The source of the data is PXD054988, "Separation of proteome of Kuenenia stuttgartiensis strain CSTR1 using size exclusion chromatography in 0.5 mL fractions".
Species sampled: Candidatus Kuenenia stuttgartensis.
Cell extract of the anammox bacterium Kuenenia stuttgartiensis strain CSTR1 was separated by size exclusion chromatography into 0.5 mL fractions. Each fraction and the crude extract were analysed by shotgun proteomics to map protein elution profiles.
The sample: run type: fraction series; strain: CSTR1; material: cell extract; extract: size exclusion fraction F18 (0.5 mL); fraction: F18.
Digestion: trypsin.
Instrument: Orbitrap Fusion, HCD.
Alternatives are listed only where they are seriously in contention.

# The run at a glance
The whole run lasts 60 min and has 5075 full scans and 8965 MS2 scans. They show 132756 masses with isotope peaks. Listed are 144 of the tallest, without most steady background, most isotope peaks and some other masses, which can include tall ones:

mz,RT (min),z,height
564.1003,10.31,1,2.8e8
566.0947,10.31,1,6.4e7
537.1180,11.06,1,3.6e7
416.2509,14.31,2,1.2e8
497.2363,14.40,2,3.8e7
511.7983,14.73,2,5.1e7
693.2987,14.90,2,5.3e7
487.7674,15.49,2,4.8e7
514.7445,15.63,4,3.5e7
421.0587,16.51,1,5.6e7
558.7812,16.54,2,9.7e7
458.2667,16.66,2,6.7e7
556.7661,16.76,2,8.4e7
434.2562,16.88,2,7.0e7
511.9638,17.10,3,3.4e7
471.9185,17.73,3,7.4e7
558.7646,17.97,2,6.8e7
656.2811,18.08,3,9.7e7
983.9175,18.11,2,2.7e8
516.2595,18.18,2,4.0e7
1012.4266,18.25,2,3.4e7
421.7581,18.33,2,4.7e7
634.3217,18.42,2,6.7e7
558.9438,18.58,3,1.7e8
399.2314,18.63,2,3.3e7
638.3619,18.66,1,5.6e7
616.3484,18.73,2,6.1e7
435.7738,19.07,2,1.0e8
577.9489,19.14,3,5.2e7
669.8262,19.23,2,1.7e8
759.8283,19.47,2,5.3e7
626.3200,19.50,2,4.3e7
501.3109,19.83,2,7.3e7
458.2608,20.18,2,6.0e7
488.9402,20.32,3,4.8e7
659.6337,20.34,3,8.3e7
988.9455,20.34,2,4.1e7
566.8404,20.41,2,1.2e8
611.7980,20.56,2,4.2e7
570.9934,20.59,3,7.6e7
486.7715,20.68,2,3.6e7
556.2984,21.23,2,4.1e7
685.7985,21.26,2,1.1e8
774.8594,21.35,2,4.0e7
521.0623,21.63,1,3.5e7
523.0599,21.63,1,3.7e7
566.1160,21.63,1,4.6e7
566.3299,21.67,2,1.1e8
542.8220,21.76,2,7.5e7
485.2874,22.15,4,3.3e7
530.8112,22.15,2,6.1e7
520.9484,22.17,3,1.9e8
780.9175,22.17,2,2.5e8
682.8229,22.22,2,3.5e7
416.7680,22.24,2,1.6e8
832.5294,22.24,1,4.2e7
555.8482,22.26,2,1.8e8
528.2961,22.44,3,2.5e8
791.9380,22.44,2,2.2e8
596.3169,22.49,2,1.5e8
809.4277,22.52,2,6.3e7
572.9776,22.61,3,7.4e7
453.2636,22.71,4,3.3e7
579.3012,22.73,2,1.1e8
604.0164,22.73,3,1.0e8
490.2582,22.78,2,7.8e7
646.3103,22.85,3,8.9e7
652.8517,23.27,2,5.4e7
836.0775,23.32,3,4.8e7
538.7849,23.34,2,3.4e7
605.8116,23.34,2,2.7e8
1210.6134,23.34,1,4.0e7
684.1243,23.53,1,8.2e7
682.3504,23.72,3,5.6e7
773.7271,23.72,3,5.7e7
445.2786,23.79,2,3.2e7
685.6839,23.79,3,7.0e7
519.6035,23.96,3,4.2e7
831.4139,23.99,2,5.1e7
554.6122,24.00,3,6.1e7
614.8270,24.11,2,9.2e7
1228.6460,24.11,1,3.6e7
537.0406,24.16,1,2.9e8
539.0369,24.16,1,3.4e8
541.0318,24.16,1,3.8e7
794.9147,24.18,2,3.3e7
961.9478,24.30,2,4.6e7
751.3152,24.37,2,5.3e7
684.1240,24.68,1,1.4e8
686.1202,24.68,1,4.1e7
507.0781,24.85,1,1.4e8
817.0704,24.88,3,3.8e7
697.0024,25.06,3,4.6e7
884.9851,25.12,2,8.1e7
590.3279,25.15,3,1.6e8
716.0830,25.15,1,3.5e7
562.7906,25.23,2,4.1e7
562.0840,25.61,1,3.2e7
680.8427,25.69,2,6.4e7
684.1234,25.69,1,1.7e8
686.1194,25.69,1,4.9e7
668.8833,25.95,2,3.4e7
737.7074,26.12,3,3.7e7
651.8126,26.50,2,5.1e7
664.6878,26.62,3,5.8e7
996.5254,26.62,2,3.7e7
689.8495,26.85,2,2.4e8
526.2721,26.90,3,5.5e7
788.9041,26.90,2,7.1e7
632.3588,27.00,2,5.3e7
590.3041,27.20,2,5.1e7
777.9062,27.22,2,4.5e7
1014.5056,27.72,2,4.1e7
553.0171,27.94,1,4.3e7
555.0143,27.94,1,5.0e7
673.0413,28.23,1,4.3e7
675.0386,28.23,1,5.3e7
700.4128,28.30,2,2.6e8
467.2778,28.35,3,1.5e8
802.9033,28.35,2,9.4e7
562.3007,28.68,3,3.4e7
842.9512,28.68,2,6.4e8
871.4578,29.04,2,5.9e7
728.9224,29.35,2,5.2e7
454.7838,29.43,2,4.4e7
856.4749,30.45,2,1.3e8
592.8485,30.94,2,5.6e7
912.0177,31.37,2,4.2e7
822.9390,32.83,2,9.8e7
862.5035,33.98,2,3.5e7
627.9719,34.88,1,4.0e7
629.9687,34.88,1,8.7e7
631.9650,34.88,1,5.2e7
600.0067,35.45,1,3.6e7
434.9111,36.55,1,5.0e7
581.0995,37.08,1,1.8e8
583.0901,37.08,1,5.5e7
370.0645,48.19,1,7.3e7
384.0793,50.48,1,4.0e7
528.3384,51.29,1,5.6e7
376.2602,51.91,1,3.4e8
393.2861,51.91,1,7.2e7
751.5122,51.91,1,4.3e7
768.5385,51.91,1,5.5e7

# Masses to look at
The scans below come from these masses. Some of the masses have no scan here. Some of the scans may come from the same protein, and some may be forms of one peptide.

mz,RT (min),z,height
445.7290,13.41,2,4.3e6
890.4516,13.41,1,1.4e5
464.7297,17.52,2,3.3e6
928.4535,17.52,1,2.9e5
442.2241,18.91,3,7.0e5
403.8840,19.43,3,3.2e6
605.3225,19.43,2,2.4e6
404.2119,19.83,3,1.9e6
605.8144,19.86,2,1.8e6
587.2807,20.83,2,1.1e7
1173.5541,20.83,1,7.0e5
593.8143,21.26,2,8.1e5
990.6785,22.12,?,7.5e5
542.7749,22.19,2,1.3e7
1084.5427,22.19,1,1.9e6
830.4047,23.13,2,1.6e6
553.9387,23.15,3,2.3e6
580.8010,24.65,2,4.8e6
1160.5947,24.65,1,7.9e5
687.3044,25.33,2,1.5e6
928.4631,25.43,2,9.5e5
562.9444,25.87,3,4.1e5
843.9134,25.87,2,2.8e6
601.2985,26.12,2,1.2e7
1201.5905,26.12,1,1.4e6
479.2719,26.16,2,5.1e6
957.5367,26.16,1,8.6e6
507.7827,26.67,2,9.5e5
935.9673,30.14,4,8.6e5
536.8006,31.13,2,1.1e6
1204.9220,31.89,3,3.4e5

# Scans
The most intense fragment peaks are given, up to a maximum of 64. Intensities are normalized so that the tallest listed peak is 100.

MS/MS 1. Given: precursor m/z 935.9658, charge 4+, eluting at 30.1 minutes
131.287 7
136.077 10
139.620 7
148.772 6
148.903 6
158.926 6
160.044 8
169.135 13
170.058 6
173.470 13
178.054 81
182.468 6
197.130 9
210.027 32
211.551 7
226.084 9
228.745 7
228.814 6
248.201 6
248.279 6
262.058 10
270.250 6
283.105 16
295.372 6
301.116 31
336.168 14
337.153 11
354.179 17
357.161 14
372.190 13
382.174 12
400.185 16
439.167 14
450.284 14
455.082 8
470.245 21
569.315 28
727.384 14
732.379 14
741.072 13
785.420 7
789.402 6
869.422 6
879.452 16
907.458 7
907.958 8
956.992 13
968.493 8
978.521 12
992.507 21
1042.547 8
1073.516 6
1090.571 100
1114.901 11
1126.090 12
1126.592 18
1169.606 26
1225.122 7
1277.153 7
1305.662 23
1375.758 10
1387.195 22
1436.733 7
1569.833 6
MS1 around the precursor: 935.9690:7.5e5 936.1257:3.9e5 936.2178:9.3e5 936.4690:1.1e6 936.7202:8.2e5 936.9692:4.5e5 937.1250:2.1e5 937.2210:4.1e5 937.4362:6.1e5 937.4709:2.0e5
Shortlist:
1. ENGVPVC[Carbamidomethyl]LVYGSQSAPVAVEDGHGGAVIVWQDFRK [0.99]
Protein: Exported protein (KsCSTR_01660, Q1PUX8, Kuenenia stuttgartiensis)
Ion assignments:
450.284 y3
879.452 y6
978.521 y7
1375.758 y12
1569.833 y14
785.420 y14(2+)
907.458 y16(2+)
956.992 y17(2+)
992.507 y18(2+)
1090.571 y20(2+)
727.384 y20(3+)
1126.090 y21(2+)
1169.606 y22(2+)
1277.153 y24(2+)
1305.662 y25(2+)
1387.195 y26(2+)
1436.733 y27(2+)
301.116 b3
400.185 b4
869.422 b8
968.493 b9
1225.122 y23-17(2+)
226.084 b2-18
283.105 b3-18
382.174 b4-18
372.190 a4
169.135 int(VP-28)
197.130 int(VP)
357.161 int(PVC[Carbamidomethyl])
470.245 int(PVC[Carbamidomethyl]L)
569.315 int(PVC[Carbamidomethyl]LV)
732.379 int(PVC[Carbamidomethyl]LVY)
136.077 immonium Y
907.958 y16(2+) M+1
1126.592 y21(2+) M+1

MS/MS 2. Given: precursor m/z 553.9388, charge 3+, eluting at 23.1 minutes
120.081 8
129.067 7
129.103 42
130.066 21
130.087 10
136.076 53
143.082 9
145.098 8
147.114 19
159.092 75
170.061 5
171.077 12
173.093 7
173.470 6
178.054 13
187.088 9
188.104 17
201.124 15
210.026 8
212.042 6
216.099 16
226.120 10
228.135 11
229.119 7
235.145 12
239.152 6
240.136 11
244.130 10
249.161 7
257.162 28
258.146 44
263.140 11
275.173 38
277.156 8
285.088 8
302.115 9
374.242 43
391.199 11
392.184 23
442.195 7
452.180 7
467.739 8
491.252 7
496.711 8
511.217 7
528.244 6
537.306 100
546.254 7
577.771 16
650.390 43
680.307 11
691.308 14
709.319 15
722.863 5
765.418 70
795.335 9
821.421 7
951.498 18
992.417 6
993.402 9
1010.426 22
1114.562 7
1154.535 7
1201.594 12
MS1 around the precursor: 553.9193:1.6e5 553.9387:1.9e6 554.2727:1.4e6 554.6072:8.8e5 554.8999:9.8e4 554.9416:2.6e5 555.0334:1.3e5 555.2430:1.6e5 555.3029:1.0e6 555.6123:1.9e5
Shortlist:
1. NTDKSYWDIYVQK [0.99]
Protein: Exported protein (KsCSTR_01660, Q1PUX8, Kuenenia stuttgartiensis)
Ion assignments:
147.114 y1
275.173 y2
374.242 y3
537.306 y4
650.390 y5
765.418 y6
951.498 y7
1114.562 y8
1201.594 y9
722.863 y11(2+)
216.099 b2
546.254 b5
709.319 b6
1010.426 b8
129.103 y1-18
130.087 y1-17
257.162 y2-18
258.146 y2-17
467.739 y7-17(2+)
442.195 b4-17
528.244 b5-18
691.308 b6-18
992.417 b8-18
993.402 b8-17
496.711 b8-18(2+)
188.104 a2
201.124 int(DI-28)
228.135 int(VQ)
229.119 int(DI)
235.145 int(YV-28)
244.130 int(DK)
249.161 int(IY-28)
263.140 int(YV)
277.156 int(IY)
302.115 int(WD)
391.199 int(YVQ)
392.184 int(DIY)
491.252 int(DIYV)
136.076 immonium Y
159.092 immonium W

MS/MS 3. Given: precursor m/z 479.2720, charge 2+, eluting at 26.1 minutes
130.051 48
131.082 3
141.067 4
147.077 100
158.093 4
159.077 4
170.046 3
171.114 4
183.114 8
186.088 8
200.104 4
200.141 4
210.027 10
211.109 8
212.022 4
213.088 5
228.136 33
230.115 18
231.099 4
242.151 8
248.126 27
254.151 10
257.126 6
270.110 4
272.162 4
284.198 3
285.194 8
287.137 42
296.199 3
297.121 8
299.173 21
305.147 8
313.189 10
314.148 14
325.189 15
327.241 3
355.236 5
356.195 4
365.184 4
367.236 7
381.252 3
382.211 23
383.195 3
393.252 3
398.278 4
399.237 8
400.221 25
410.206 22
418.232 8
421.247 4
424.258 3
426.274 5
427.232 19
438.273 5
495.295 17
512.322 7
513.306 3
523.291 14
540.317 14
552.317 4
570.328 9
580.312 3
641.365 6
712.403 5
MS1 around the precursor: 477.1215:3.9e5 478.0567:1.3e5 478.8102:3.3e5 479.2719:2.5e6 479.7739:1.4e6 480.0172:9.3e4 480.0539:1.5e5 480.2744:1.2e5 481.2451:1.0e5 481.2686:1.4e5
Shortlist:
1. INAAGLLGTQ [0.99]
Protein: Exported protein (KsCSTR_01660, Q1PUX8, Kuenenia stuttgartiensis)
Ion assignments:
147.077 y1
248.126 y2
305.147 y3
418.232 y4
228.136 b2
299.173 b3
427.232 b5
540.317 b6
130.051 y1-17
230.115 y2-18
231.099 y2-17
287.137 y3-18
400.221 y4-18
513.306 y5-18
570.328 y6-18
641.365 y7-18
712.403 y8-18
211.109 b2-17
410.206 b5-17
523.291 b6-17
200.141 a2
399.237 a5
512.322 a6
131.082 int(GT-28)
141.067 int(GT-18)
158.093 int(NA-28)
159.077 int(GT)
171.114 int(GL)
186.088 int(NA)
200.104 int(AAG)
242.151 int(AGL)
254.151 int(LGT-18)
257.126 int(NAA)
272.162 int(LGT)
284.198 int(GLL)
313.189 int(AAGL)
314.148 int(NAAG)
355.236 int(AGLL)

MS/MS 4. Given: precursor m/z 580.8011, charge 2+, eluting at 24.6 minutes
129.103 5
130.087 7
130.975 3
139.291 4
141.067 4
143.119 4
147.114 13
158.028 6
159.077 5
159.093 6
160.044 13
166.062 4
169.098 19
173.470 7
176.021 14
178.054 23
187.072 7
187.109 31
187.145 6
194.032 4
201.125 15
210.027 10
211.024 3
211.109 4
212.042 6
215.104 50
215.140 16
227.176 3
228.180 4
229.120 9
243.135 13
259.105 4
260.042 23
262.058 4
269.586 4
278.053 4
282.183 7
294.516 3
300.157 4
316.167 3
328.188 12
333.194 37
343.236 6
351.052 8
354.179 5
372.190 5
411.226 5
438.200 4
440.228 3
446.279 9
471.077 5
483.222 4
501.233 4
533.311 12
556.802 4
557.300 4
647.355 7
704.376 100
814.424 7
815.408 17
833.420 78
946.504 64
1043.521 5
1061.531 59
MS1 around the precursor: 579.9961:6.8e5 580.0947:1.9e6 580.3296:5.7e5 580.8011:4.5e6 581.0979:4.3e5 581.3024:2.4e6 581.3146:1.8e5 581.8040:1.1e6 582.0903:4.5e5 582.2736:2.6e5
Shortlist:
1. VDLEGNSLWK [0.99]
Protein: Exported protein (KsCSTR_01660, Q1PUX8, Kuenenia stuttgartiensis)
Ion assignments:
147.114 y1
333.194 y2
446.279 y3
533.311 y4
647.355 y5
704.376 y6
833.420 y7
946.504 y8
1061.531 y9
215.104 b2
328.188 b3
129.103 y1-18
130.087 y1-17
316.167 y2-17
815.408 y7-18
1043.521 y9-18
187.109 a2
159.077 int(EG-28)
187.072 int(EG)
201.125 int(SL)
215.140 int(LE-28)
229.120 int(DL)
243.135 int(LE)
259.105 int(GNS)
300.157 int(LEG)
372.190 int(GNSL)
159.093 immonium W

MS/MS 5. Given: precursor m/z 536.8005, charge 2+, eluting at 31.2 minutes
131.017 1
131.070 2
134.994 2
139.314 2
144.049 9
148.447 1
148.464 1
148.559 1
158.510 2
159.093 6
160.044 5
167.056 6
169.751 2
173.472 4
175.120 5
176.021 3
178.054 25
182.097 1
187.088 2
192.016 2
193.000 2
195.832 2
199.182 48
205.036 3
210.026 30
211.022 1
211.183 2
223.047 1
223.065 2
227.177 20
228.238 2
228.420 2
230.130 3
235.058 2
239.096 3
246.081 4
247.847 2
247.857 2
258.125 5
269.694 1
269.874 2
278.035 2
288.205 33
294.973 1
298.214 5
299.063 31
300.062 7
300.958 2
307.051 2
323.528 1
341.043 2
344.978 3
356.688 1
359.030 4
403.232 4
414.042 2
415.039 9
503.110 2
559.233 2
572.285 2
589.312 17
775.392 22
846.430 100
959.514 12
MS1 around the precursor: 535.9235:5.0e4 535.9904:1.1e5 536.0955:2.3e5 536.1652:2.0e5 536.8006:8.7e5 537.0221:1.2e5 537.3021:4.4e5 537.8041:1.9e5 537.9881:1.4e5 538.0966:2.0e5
Shortlist:
1. IIAWWDLR [0.99]
Protein: Exported protein (KsCSTR_01660, Q1PUX8, Kuenenia stuttgartiensis)
Ion assignments:
175.120 y1
288.205 y2
403.232 y3
589.312 y4
775.392 y5
846.430 y6
959.514 y7
227.177 b2
298.214 b3
572.285 y4-17
199.182 a2
230.130 int(AW-28)
258.125 int(AW)
559.233 int(AWWD)
159.093 immonium W

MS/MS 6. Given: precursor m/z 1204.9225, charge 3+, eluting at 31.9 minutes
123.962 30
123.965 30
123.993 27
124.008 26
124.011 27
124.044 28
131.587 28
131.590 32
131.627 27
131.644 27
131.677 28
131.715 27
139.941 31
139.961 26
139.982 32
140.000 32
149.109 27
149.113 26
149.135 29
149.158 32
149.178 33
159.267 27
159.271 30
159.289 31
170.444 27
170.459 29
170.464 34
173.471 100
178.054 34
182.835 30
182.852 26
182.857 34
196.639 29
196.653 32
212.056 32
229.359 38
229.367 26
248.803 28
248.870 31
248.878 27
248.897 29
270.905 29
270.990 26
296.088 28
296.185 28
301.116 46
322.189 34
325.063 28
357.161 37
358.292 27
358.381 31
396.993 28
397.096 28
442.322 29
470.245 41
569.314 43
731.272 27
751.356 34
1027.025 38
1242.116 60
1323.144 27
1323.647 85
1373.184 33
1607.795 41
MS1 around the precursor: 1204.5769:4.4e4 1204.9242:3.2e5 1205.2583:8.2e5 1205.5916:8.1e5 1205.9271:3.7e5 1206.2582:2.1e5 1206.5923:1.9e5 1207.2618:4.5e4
Shortlist: not identified

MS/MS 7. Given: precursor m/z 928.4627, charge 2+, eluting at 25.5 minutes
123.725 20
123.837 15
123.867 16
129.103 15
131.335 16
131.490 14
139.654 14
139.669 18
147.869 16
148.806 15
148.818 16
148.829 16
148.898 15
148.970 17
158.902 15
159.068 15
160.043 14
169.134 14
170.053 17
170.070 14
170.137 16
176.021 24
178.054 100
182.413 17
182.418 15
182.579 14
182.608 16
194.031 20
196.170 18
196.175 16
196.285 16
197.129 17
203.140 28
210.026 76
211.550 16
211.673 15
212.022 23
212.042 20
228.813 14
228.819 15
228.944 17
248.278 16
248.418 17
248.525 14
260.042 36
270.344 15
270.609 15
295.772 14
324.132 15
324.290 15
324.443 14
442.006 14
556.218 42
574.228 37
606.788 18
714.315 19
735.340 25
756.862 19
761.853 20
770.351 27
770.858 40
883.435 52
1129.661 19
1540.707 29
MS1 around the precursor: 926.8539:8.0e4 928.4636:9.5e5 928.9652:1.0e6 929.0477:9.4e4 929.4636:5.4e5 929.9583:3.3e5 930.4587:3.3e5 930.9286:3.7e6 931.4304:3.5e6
Shortlist:
1. GHESYPVITGNGAEGAIIA [0.90]
Protein: Exported protein (KsCSTR_01660, Q1PUX8, Kuenenia stuttgartiensis)
Ion assignments:
203.140 y2
324.132 b3
574.228 b5
770.351 b7
883.435 b8
606.788 b12(2+)
735.340 b15(2+)
1540.707 b16
770.858 b16(2+)
556.218 b5-18
761.853 b16-18(2+)

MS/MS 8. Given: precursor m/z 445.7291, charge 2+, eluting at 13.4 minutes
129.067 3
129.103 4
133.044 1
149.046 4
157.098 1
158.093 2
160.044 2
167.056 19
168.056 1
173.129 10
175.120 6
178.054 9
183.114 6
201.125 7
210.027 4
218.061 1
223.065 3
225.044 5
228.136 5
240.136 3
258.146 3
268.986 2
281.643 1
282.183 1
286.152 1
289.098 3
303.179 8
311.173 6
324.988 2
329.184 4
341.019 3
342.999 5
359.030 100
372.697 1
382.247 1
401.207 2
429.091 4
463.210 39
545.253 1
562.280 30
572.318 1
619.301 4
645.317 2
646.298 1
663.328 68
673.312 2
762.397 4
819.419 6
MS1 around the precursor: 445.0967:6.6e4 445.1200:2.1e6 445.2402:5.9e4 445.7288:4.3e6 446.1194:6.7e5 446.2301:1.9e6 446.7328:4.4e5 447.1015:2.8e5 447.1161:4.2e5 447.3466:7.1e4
Shortlist:
1. AGVTVC[Carbamidomethyl]GAR [0.99]
Protein: Exported protein (KsCSTR_01660, Q1PUX8, Kuenenia stuttgartiensis)
Ion assignments:
175.120 y1
303.179 y3
463.210 y4
562.280 y5
281.643 y5(2+)
663.328 y6
762.397 y7
819.419 y8
129.067 b2
228.136 b3
329.184 b4
158.093 y1-17
286.152 y3-17
545.253 y5-17
645.317 y6-18
646.298 y6-17
372.697 y7-18(2+)
401.207 y8-18(2+)
311.173 b4-18
129.103 int(GV-28)
157.098 int(GV)
173.129 int(VT-28)
183.114 int(VT-18)
201.125 int(VT)
218.061 int(C[Carbamidomethyl]G)
240.136 int(GVT-18)
258.146 int(GVT)
289.098 int(C[Carbamidomethyl]GA)
133.044 immonium C(cam)

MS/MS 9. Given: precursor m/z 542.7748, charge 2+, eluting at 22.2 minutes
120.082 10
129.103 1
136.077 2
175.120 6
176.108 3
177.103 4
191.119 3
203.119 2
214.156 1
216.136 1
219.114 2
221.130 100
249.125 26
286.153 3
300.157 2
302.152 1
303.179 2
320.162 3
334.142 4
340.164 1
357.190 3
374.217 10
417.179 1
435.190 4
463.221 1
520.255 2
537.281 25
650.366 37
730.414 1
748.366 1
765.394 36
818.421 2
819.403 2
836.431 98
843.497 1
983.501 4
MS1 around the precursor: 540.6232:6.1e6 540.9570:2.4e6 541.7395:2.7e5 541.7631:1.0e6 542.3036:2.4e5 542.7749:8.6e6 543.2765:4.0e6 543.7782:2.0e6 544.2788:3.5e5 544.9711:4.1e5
Shortlist:
1. TFADLYAQR [0.99]
Protein: Exported protein (KsCSTR_01660, Q1PUX8, Kuenenia stuttgartiensis)
Ion assignments:
175.120 y1
303.179 y2
374.217 y3
537.281 y4
650.366 y5
765.394 y6
836.431 y7
983.501 y8
249.125 b2
320.162 b3
435.190 b4
286.153 y2-17
357.190 y3-17
520.255 y4-17
748.366 y6-17
818.421 y7-18
819.403 y7-17
302.152 b3-18
417.179 b4-18
221.130 a2
191.119 int(FA-28)
219.114 int(FA)
300.157 int(ADL)
334.142 int(FAD)
463.221 int(ADLY)
120.082 immonium F
136.077 immonium Y

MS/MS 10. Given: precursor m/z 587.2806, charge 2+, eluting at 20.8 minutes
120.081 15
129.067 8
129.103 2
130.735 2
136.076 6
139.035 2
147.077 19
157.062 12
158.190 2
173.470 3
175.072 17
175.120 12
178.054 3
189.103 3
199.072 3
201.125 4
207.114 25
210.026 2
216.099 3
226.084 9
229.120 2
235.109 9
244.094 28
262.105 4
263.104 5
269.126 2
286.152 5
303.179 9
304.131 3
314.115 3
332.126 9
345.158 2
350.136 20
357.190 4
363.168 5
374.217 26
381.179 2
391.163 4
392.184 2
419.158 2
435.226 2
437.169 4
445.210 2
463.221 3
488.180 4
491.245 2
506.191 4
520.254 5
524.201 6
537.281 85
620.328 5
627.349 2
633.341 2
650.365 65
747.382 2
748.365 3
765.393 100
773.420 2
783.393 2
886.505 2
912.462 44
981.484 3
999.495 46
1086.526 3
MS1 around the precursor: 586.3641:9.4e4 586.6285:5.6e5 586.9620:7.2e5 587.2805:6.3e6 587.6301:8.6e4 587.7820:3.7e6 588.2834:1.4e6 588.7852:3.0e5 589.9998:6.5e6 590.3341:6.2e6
Shortlist:
1. SSSFDIYAQR [0.99]
Protein: Exported protein (KsCSTR_01660, Q1PUX8, Kuenenia stuttgartiensis)
Ion assignments:
175.120 y1
303.179 y2
374.217 y3
537.281 y4
650.365 y5
765.393 y6
912.462 y7
999.495 y8
1086.526 y9
175.072 b2
262.105 b3
524.201 b5
286.152 y2-17
357.190 y3-17
520.254 y4-17
633.341 y5-17
747.382 y6-18
748.365 y6-17
981.484 y8-18
491.245 y8-18(2+)
157.062 b2-18
244.094 b3-18
391.163 b4-18
506.191 b5-18
147.077 a2
201.125 int(DI-28)
207.114 int(SF-28)
229.120 int(DI)
235.109 int(SF)
263.104 int(FD)
332.126 int(SFD-18)
350.136 int(SFD)
363.168 int(YAQ)
392.184 int(DIY)
437.169 int(SSFD)
463.221 int(SFDI)
120.081 immonium F
136.076 immonium Y

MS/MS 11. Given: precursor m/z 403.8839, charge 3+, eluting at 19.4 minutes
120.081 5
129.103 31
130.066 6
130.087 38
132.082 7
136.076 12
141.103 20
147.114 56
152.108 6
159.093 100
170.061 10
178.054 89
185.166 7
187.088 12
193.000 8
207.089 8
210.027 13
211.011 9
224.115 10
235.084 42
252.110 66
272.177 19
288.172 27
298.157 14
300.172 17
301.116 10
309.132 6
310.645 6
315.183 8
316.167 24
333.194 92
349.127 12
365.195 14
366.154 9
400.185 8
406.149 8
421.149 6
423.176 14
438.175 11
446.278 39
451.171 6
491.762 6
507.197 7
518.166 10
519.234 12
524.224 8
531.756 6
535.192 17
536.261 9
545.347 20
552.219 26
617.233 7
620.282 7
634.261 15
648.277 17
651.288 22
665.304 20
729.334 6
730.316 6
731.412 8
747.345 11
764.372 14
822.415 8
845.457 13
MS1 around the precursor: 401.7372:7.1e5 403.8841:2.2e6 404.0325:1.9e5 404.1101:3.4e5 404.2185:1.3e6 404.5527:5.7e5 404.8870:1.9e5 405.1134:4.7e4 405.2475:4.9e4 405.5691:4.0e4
Shortlist:
1. INHNGEVLWK [0.99]
Protein: Exported protein (KsCSTR_01660, Q1PUX8, Kuenenia stuttgartiensis)
Ion assignments:
147.114 y1
333.194 y2
446.278 y3
545.347 y4
731.412 y6
845.457 y7
491.762 y8(2+)
365.195 b3
536.261 b5
665.304 b6
764.372 b7
129.103 y1-18
130.087 y1-17
315.183 y2-18
316.167 y2-17
519.234 b5-17
648.277 b6-17
747.345 b7-17
224.115 int(NH-28)
252.110 int(NH)
272.177 int(LW-28)
300.172 int(LW)
301.116 int(NGE)
309.132 int(HNG)
366.154 int(NHN)
400.185 int(NGEV)
423.176 int(NHNG)
438.175 int(HNGE)
159.093 immonium W

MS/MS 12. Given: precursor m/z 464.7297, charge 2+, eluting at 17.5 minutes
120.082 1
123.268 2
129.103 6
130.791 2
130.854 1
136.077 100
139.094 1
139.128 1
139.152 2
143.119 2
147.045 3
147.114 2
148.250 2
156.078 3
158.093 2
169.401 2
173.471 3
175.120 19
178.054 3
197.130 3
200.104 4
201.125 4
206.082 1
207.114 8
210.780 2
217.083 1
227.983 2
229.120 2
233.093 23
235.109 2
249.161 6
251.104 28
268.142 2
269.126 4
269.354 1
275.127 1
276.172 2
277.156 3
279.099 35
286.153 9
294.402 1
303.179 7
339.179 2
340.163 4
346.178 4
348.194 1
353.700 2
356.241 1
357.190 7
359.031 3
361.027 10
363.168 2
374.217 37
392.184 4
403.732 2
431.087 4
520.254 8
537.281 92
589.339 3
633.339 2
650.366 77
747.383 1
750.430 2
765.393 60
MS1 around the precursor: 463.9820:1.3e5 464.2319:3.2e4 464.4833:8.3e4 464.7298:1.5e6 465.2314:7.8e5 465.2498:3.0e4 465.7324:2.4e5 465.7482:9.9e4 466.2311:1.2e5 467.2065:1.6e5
Shortlist:
1. YDIYAQR [0.99]
Protein: Exported protein (KsCSTR_01660, Q1PUX8, Kuenenia stuttgartiensis)
Ion assignments:
175.120 y1
303.179 y2
374.217 y3
537.281 y4
650.366 y5
765.393 y6
279.099 b2
392.184 b3
158.093 y1-17
286.153 y2-17
357.190 y3-17
520.254 y4-17
633.339 y5-17
747.383 y6-18
251.104 a2
200.104 int(AQ)
201.125 int(DI-28)
207.114 int(YA-28)
229.120 int(DI)
235.109 int(YA)
249.161 int(IY-28)
277.156 int(IY)
348.194 int(IYA)
363.168 int(YAQ)
136.077 immonium Y

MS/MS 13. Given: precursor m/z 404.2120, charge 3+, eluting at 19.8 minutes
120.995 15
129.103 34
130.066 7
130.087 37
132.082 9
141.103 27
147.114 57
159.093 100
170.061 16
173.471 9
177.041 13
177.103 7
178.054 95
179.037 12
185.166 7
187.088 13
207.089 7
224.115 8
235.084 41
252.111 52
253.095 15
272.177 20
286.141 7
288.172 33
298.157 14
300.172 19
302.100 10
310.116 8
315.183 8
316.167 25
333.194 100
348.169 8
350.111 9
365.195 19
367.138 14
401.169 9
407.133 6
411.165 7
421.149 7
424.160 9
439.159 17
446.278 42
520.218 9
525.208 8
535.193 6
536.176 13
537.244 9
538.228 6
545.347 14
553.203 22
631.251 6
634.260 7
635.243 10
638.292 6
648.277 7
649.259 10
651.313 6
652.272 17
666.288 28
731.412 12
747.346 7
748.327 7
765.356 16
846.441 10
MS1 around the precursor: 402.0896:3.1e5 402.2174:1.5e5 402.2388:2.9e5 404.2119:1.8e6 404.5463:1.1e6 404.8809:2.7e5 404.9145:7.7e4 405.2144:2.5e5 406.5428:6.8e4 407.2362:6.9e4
Compared with scan 11, the neutral mass is about 0.98 Da heavier. Shared peaks include scan 11's b3, y1, y2, y3, y4 and y6. Shifted by that mass: scan 11's b5 to 537.244, b6 to 666.288, b7 to 765.356, y7 to 846.441.
Shortlist:
1. INHN[Deamidated]GEVLWK [0.98]
Protein: Exported protein (KsCSTR_01660, Q1PUX8, Kuenenia stuttgartiensis)
Ion assignments:
147.114 y1
333.194 y2
446.278 y3
545.347 y4
731.412 y6
846.441 y7
365.195 b3
537.244 b5
666.288 b6
765.356 b7
129.103 y1-18
130.087 y1-17
315.183 y2-18
316.167 y2-17
348.169 b3-17
520.218 b5-17
648.277 b6-18
649.259 b6-17
747.346 b7-18
748.327 b7-17
638.292 a6
224.115 int(NH-28)
252.111 int(NH)
253.095 int(HN[Deamidated])
272.177 int(LW-28)
286.141 int(GEV)
300.172 int(LW)
302.100 int(N[Deamidated]GE)
310.116 int(HN[Deamidated]G)
367.138 int(NHN[Deamidated])
401.169 int(N[Deamidated]GEV)
424.160 int(NHN[Deamidated]G)
439.159 int(HN[Deamidated]GE)
159.093 immonium W

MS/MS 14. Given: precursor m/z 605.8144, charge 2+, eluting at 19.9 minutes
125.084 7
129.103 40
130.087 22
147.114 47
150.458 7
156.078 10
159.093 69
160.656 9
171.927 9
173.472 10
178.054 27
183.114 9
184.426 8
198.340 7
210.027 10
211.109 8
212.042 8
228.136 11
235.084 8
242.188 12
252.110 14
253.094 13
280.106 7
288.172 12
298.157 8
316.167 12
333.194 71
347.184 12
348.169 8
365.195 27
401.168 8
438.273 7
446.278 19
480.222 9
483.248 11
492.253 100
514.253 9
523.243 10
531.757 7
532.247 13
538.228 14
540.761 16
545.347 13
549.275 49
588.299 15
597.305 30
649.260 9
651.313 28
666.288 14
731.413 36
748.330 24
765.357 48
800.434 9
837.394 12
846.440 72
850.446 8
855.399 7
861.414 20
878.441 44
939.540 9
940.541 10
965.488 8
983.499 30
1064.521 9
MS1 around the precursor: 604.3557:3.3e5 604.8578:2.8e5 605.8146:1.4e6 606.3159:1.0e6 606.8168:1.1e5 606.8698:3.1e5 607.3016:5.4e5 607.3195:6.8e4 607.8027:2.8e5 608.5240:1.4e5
The same neutral mass as scan 13, in a different charge state and at about the same time. Recurring here: scan 13's b6, b7, y1, y2, y3, y4, y6 and y7.
Shortlist:
1. INHN[Deamidated]GEVLWK [0.99]
Protein: Exported protein (KsCSTR_01660, Q1PUX8, Kuenenia stuttgartiensis)
Ion assignments:
147.114 y1
333.194 y2
446.278 y3
545.347 y4
731.413 y6
846.440 y7
983.499 y8
492.253 y8(2+)
549.275 y9(2+)
228.136 b2
365.195 b3
480.222 b4
666.288 b6
765.357 b7
878.441 b8
1064.521 b9
129.103 y1-18
130.087 y1-17
316.167 y2-17
965.488 y8-18
483.248 y8-18(2+)
540.761 y9-17(2+)
211.109 b2-17
347.184 b3-18
348.169 b3-17
649.260 b6-17
748.330 b7-17
861.414 b8-17
850.446 a8
597.305 precursor-17(2+)
252.110 int(NH)
253.094 int(HN[Deamidated])
401.168 int(N[Deamidated]GEV)
159.093 immonium W

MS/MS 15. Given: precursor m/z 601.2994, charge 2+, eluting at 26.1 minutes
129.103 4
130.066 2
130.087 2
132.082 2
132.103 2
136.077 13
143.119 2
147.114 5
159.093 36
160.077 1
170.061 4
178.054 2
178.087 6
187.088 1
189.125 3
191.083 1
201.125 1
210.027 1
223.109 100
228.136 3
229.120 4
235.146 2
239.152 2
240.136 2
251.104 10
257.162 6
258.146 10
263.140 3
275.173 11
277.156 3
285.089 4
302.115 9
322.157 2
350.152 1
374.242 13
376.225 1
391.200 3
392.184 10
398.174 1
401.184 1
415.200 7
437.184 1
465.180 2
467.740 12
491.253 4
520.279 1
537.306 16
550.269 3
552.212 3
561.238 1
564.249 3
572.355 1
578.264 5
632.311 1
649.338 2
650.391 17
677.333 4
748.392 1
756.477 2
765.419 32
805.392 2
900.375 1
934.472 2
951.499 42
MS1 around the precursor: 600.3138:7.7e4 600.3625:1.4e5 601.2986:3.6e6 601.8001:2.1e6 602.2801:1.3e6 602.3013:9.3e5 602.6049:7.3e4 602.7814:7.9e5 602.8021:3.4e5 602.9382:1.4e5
Against scan 2, this peptide measures about 458.21 Da lighter. Shared peaks include that scan's y1, y2, y3, y4, y5, y6 and y7. Shifted by that mass: scan 2's b6 to 251.104 (b2 here), b8 to 552.212 (b4 here).
Shortlist:
1. SYWDIYVQK [0.99]
Protein: Exported protein (KsCSTR_01660, Q1PUX8, Kuenenia stuttgartiensis)
Ion assignments:
147.114 y1
275.173 y2
374.242 y3
537.306 y4
650.391 y5
765.419 y6
951.499 y7
251.104 b2
437.184 b3
552.212 b4
129.103 y1-18
130.087 y1-17
257.162 y2-18
258.146 y2-17
520.279 y4-17
748.392 y6-17
934.472 y7-17
467.740 y7-17(2+)
223.109 a2
201.125 int(DI-28)
228.136 int(VQ)
229.120 int(DI)
235.146 int(YV-28)
263.140 int(YV)
277.156 int(IY)
302.115 int(WD)
322.157 int(YW-28)
350.152 int(YW)
376.225 int(IYV)
391.200 int(YVQ)
392.184 int(DIY)
415.200 int(WDI)
465.180 int(YWD)
491.253 int(DIYV)
578.264 int(YWDI)
136.077 immonium Y
159.093 immonium W

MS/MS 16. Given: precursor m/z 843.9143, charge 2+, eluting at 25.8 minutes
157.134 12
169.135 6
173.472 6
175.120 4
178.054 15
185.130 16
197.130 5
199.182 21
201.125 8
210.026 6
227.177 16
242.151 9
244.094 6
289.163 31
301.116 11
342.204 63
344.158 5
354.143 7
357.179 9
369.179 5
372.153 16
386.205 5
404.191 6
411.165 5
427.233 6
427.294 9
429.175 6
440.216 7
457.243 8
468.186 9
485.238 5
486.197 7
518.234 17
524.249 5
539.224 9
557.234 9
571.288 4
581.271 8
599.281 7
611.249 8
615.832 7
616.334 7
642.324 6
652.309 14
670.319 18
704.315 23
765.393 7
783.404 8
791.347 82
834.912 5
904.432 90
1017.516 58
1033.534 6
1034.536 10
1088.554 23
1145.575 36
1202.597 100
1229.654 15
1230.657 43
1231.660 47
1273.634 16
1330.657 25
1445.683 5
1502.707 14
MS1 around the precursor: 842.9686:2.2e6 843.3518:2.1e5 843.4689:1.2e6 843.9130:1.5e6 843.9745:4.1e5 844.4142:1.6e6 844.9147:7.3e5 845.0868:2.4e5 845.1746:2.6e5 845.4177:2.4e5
Shortlist:
1. IAGDGAGGAILSWNDNR [0.99]
Protein: Exported protein (KsCSTR_01660, Q1PUX8, Kuenenia stuttgartiensis)
Ion assignments:
175.120 y1
289.163 y2
404.191 y3
518.234 y4
704.315 y5
791.347 y6
904.432 y7
1017.516 y8
1088.554 y9
1145.575 y10
1202.597 y11
1273.634 y12
1330.657 y13
1445.683 y14
1502.707 y15
185.130 b2
242.151 b3
357.179 b4
485.238 b6
599.281 b8
670.319 b9
783.404 b10
524.249 b7-18
581.271 b8-18
652.309 b9-18
765.393 b10-18
157.134 a2
457.243 a6
571.288 a8
642.324 a9
834.912 precursor-18(2+)
199.182 int(IL-28)
201.125 int(LS)
227.177 int(IL)
244.094 int(AGD)
301.116 int(AGDG)

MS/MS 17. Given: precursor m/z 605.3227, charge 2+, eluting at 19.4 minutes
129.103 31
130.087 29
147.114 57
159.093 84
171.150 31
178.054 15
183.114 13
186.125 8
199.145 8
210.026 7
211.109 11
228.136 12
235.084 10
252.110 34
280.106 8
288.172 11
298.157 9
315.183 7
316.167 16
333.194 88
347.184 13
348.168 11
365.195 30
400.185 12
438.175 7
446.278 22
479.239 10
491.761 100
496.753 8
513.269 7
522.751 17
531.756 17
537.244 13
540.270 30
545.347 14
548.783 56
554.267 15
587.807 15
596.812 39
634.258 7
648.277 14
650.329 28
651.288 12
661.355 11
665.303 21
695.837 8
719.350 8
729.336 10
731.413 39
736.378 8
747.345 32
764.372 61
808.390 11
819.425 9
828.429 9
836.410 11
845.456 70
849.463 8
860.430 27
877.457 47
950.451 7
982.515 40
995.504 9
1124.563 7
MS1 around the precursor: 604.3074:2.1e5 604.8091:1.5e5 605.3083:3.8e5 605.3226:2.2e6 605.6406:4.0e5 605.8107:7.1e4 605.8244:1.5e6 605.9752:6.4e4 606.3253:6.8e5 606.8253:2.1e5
The same neutral mass as scan 11, at another charge and at about the same time. Shared peaks include scan 11's b7, y1, y2, y3, y4, y6, y7 and y8(2+).
Shortlist:
1. INHNGEVLWK [0.99]
Protein: Exported protein (KsCSTR_01660, Q1PUX8, Kuenenia stuttgartiensis)
Ion assignments:
147.114 y1
333.194 y2
446.278 y3
545.347 y4
731.413 y6
845.456 y7
982.515 y8
491.761 y8(2+)
548.783 y9(2+)
228.136 b2
365.195 b3
479.239 b4
665.303 b6
764.372 b7
877.457 b8
129.103 y1-18
130.087 y1-17
315.183 y2-18
316.167 y2-17
828.429 y7-17
540.270 y9-17(2+)
211.109 b2-17
347.184 b3-18
348.168 b3-17
648.277 b6-17
747.345 b7-17
860.430 b8-17
736.378 a7
849.463 a8
596.812 precursor-17(2+)
252.110 int(NH)
400.185 int(NGEV)
438.175 int(HNGE)
159.093 immonium W

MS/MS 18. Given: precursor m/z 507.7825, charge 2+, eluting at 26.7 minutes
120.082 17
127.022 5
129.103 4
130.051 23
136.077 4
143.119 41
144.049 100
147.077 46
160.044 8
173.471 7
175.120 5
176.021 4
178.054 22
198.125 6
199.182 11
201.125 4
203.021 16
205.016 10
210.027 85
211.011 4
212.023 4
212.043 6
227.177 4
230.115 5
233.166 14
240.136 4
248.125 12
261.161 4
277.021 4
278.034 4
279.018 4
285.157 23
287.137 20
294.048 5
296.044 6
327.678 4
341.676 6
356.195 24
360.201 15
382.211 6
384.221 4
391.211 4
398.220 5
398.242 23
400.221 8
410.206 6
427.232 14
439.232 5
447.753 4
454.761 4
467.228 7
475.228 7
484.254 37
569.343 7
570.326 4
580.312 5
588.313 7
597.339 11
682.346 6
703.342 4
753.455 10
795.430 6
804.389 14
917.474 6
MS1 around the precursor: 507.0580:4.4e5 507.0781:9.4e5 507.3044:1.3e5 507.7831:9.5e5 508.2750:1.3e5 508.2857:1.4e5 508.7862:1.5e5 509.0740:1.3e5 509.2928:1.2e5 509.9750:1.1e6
Relative to scan 3, the neutral mass is about 57.02 Da heavier. Shared peaks include that scan's y1 and y2. Shifted by that mass: scan 3's b2 to 285.157, b3 to 356.195, b5 to 484.254, b6 to 597.339.
Shortlist:
1. [Carbamidomethyl]-INAAGLLGTQ [0.75]
2. anything else [0.25]
Protein: Exported protein (KsCSTR_01660, Q1PUX8, Kuenenia stuttgartiensis), if the peptide is right
Ion assignments:
147.077 y1
248.125 y2
285.157 b2
356.195 b3
427.232 b4
484.254 b5
597.339 b6
130.051 y1-17
230.115 y2-18
287.137 y3-18
400.221 y4-18
570.326 y6-18
410.206 b4-17
467.228 b5-17
580.312 b6-17
143.119 a1
569.343 a6

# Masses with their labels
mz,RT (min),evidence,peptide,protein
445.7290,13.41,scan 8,AGVTVC[Carbamidomethyl]GAR,Exported protein (Q1PUX8)
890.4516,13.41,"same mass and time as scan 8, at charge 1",AGVTVC[Carbamidomethyl]GAR,Exported protein (Q1PUX8)
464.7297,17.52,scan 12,YDIYAQR,Exported protein (Q1PUX8)
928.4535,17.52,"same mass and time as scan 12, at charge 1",YDIYAQR,Exported protein (Q1PUX8)
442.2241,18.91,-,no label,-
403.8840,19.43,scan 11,INHNGEVLWK,Exported protein (Q1PUX8)
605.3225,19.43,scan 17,INHNGEVLWK,Exported protein (Q1PUX8)
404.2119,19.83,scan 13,INHN[Deamidated]GEVLWK,Exported protein (Q1PUX8)
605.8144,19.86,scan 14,INHN[Deamidated]GEVLWK,Exported protein (Q1PUX8)
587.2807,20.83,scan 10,SSSFDIYAQR,Exported protein (Q1PUX8)
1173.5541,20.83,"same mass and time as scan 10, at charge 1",SSSFDIYAQR,Exported protein (Q1PUX8)
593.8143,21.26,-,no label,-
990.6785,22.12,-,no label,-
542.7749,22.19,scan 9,TFADLYAQR,Exported protein (Q1PUX8)
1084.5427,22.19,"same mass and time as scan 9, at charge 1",TFADLYAQR,Exported protein (Q1PUX8)
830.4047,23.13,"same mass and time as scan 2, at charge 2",NTDKSYWDIYVQK,Exported protein (Q1PUX8)
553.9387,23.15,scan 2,NTDKSYWDIYVQK,Exported protein (Q1PUX8)
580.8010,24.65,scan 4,VDLEGNSLWK,Exported protein (Q1PUX8)
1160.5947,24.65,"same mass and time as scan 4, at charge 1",VDLEGNSLWK,Exported protein (Q1PUX8)
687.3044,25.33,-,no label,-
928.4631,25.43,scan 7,GHESYPVITGNGAEGAIIA,Exported protein (Q1PUX8)
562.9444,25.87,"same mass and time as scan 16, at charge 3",IAGDGAGGAILSWNDNR,Exported protein (Q1PUX8)
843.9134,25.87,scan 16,IAGDGAGGAILSWNDNR,Exported protein (Q1PUX8)
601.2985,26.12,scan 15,SYWDIYVQK,Exported protein (Q1PUX8)
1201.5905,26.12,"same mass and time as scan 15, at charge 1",SYWDIYVQK,Exported protein (Q1PUX8)
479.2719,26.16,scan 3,INAAGLLGTQ,Exported protein (Q1PUX8)
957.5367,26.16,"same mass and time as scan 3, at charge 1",INAAGLLGTQ,Exported protein (Q1PUX8)
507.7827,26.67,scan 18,[Carbamidomethyl]-INAAGLLGTQ (uncertain),"Exported protein (Q1PUX8), if the peptide is right"
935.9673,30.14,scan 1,ENGVPVC[Carbamidomethyl]LVYGSQSAPVAVEDGHGGAVIVWQDFRK,Exported protein (Q1PUX8)
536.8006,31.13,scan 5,IIAWWDLR,Exported protein (Q1PUX8)
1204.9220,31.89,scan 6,no label,-

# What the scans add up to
- Scans 1, 2, 3, 4, 5, 7, 8, 9, 10, 11, 12, 13, 14, 15, 16 and 17: 13 peptides of Exported protein (KsCSTR_01660, Q1PUX8, Kuenenia stuttgartiensis). These scans cover residues 192-245, 257-284, 336-343, 347-363, 381-407 and 452-474 of its 474 residues. Scan 18 may belong here too.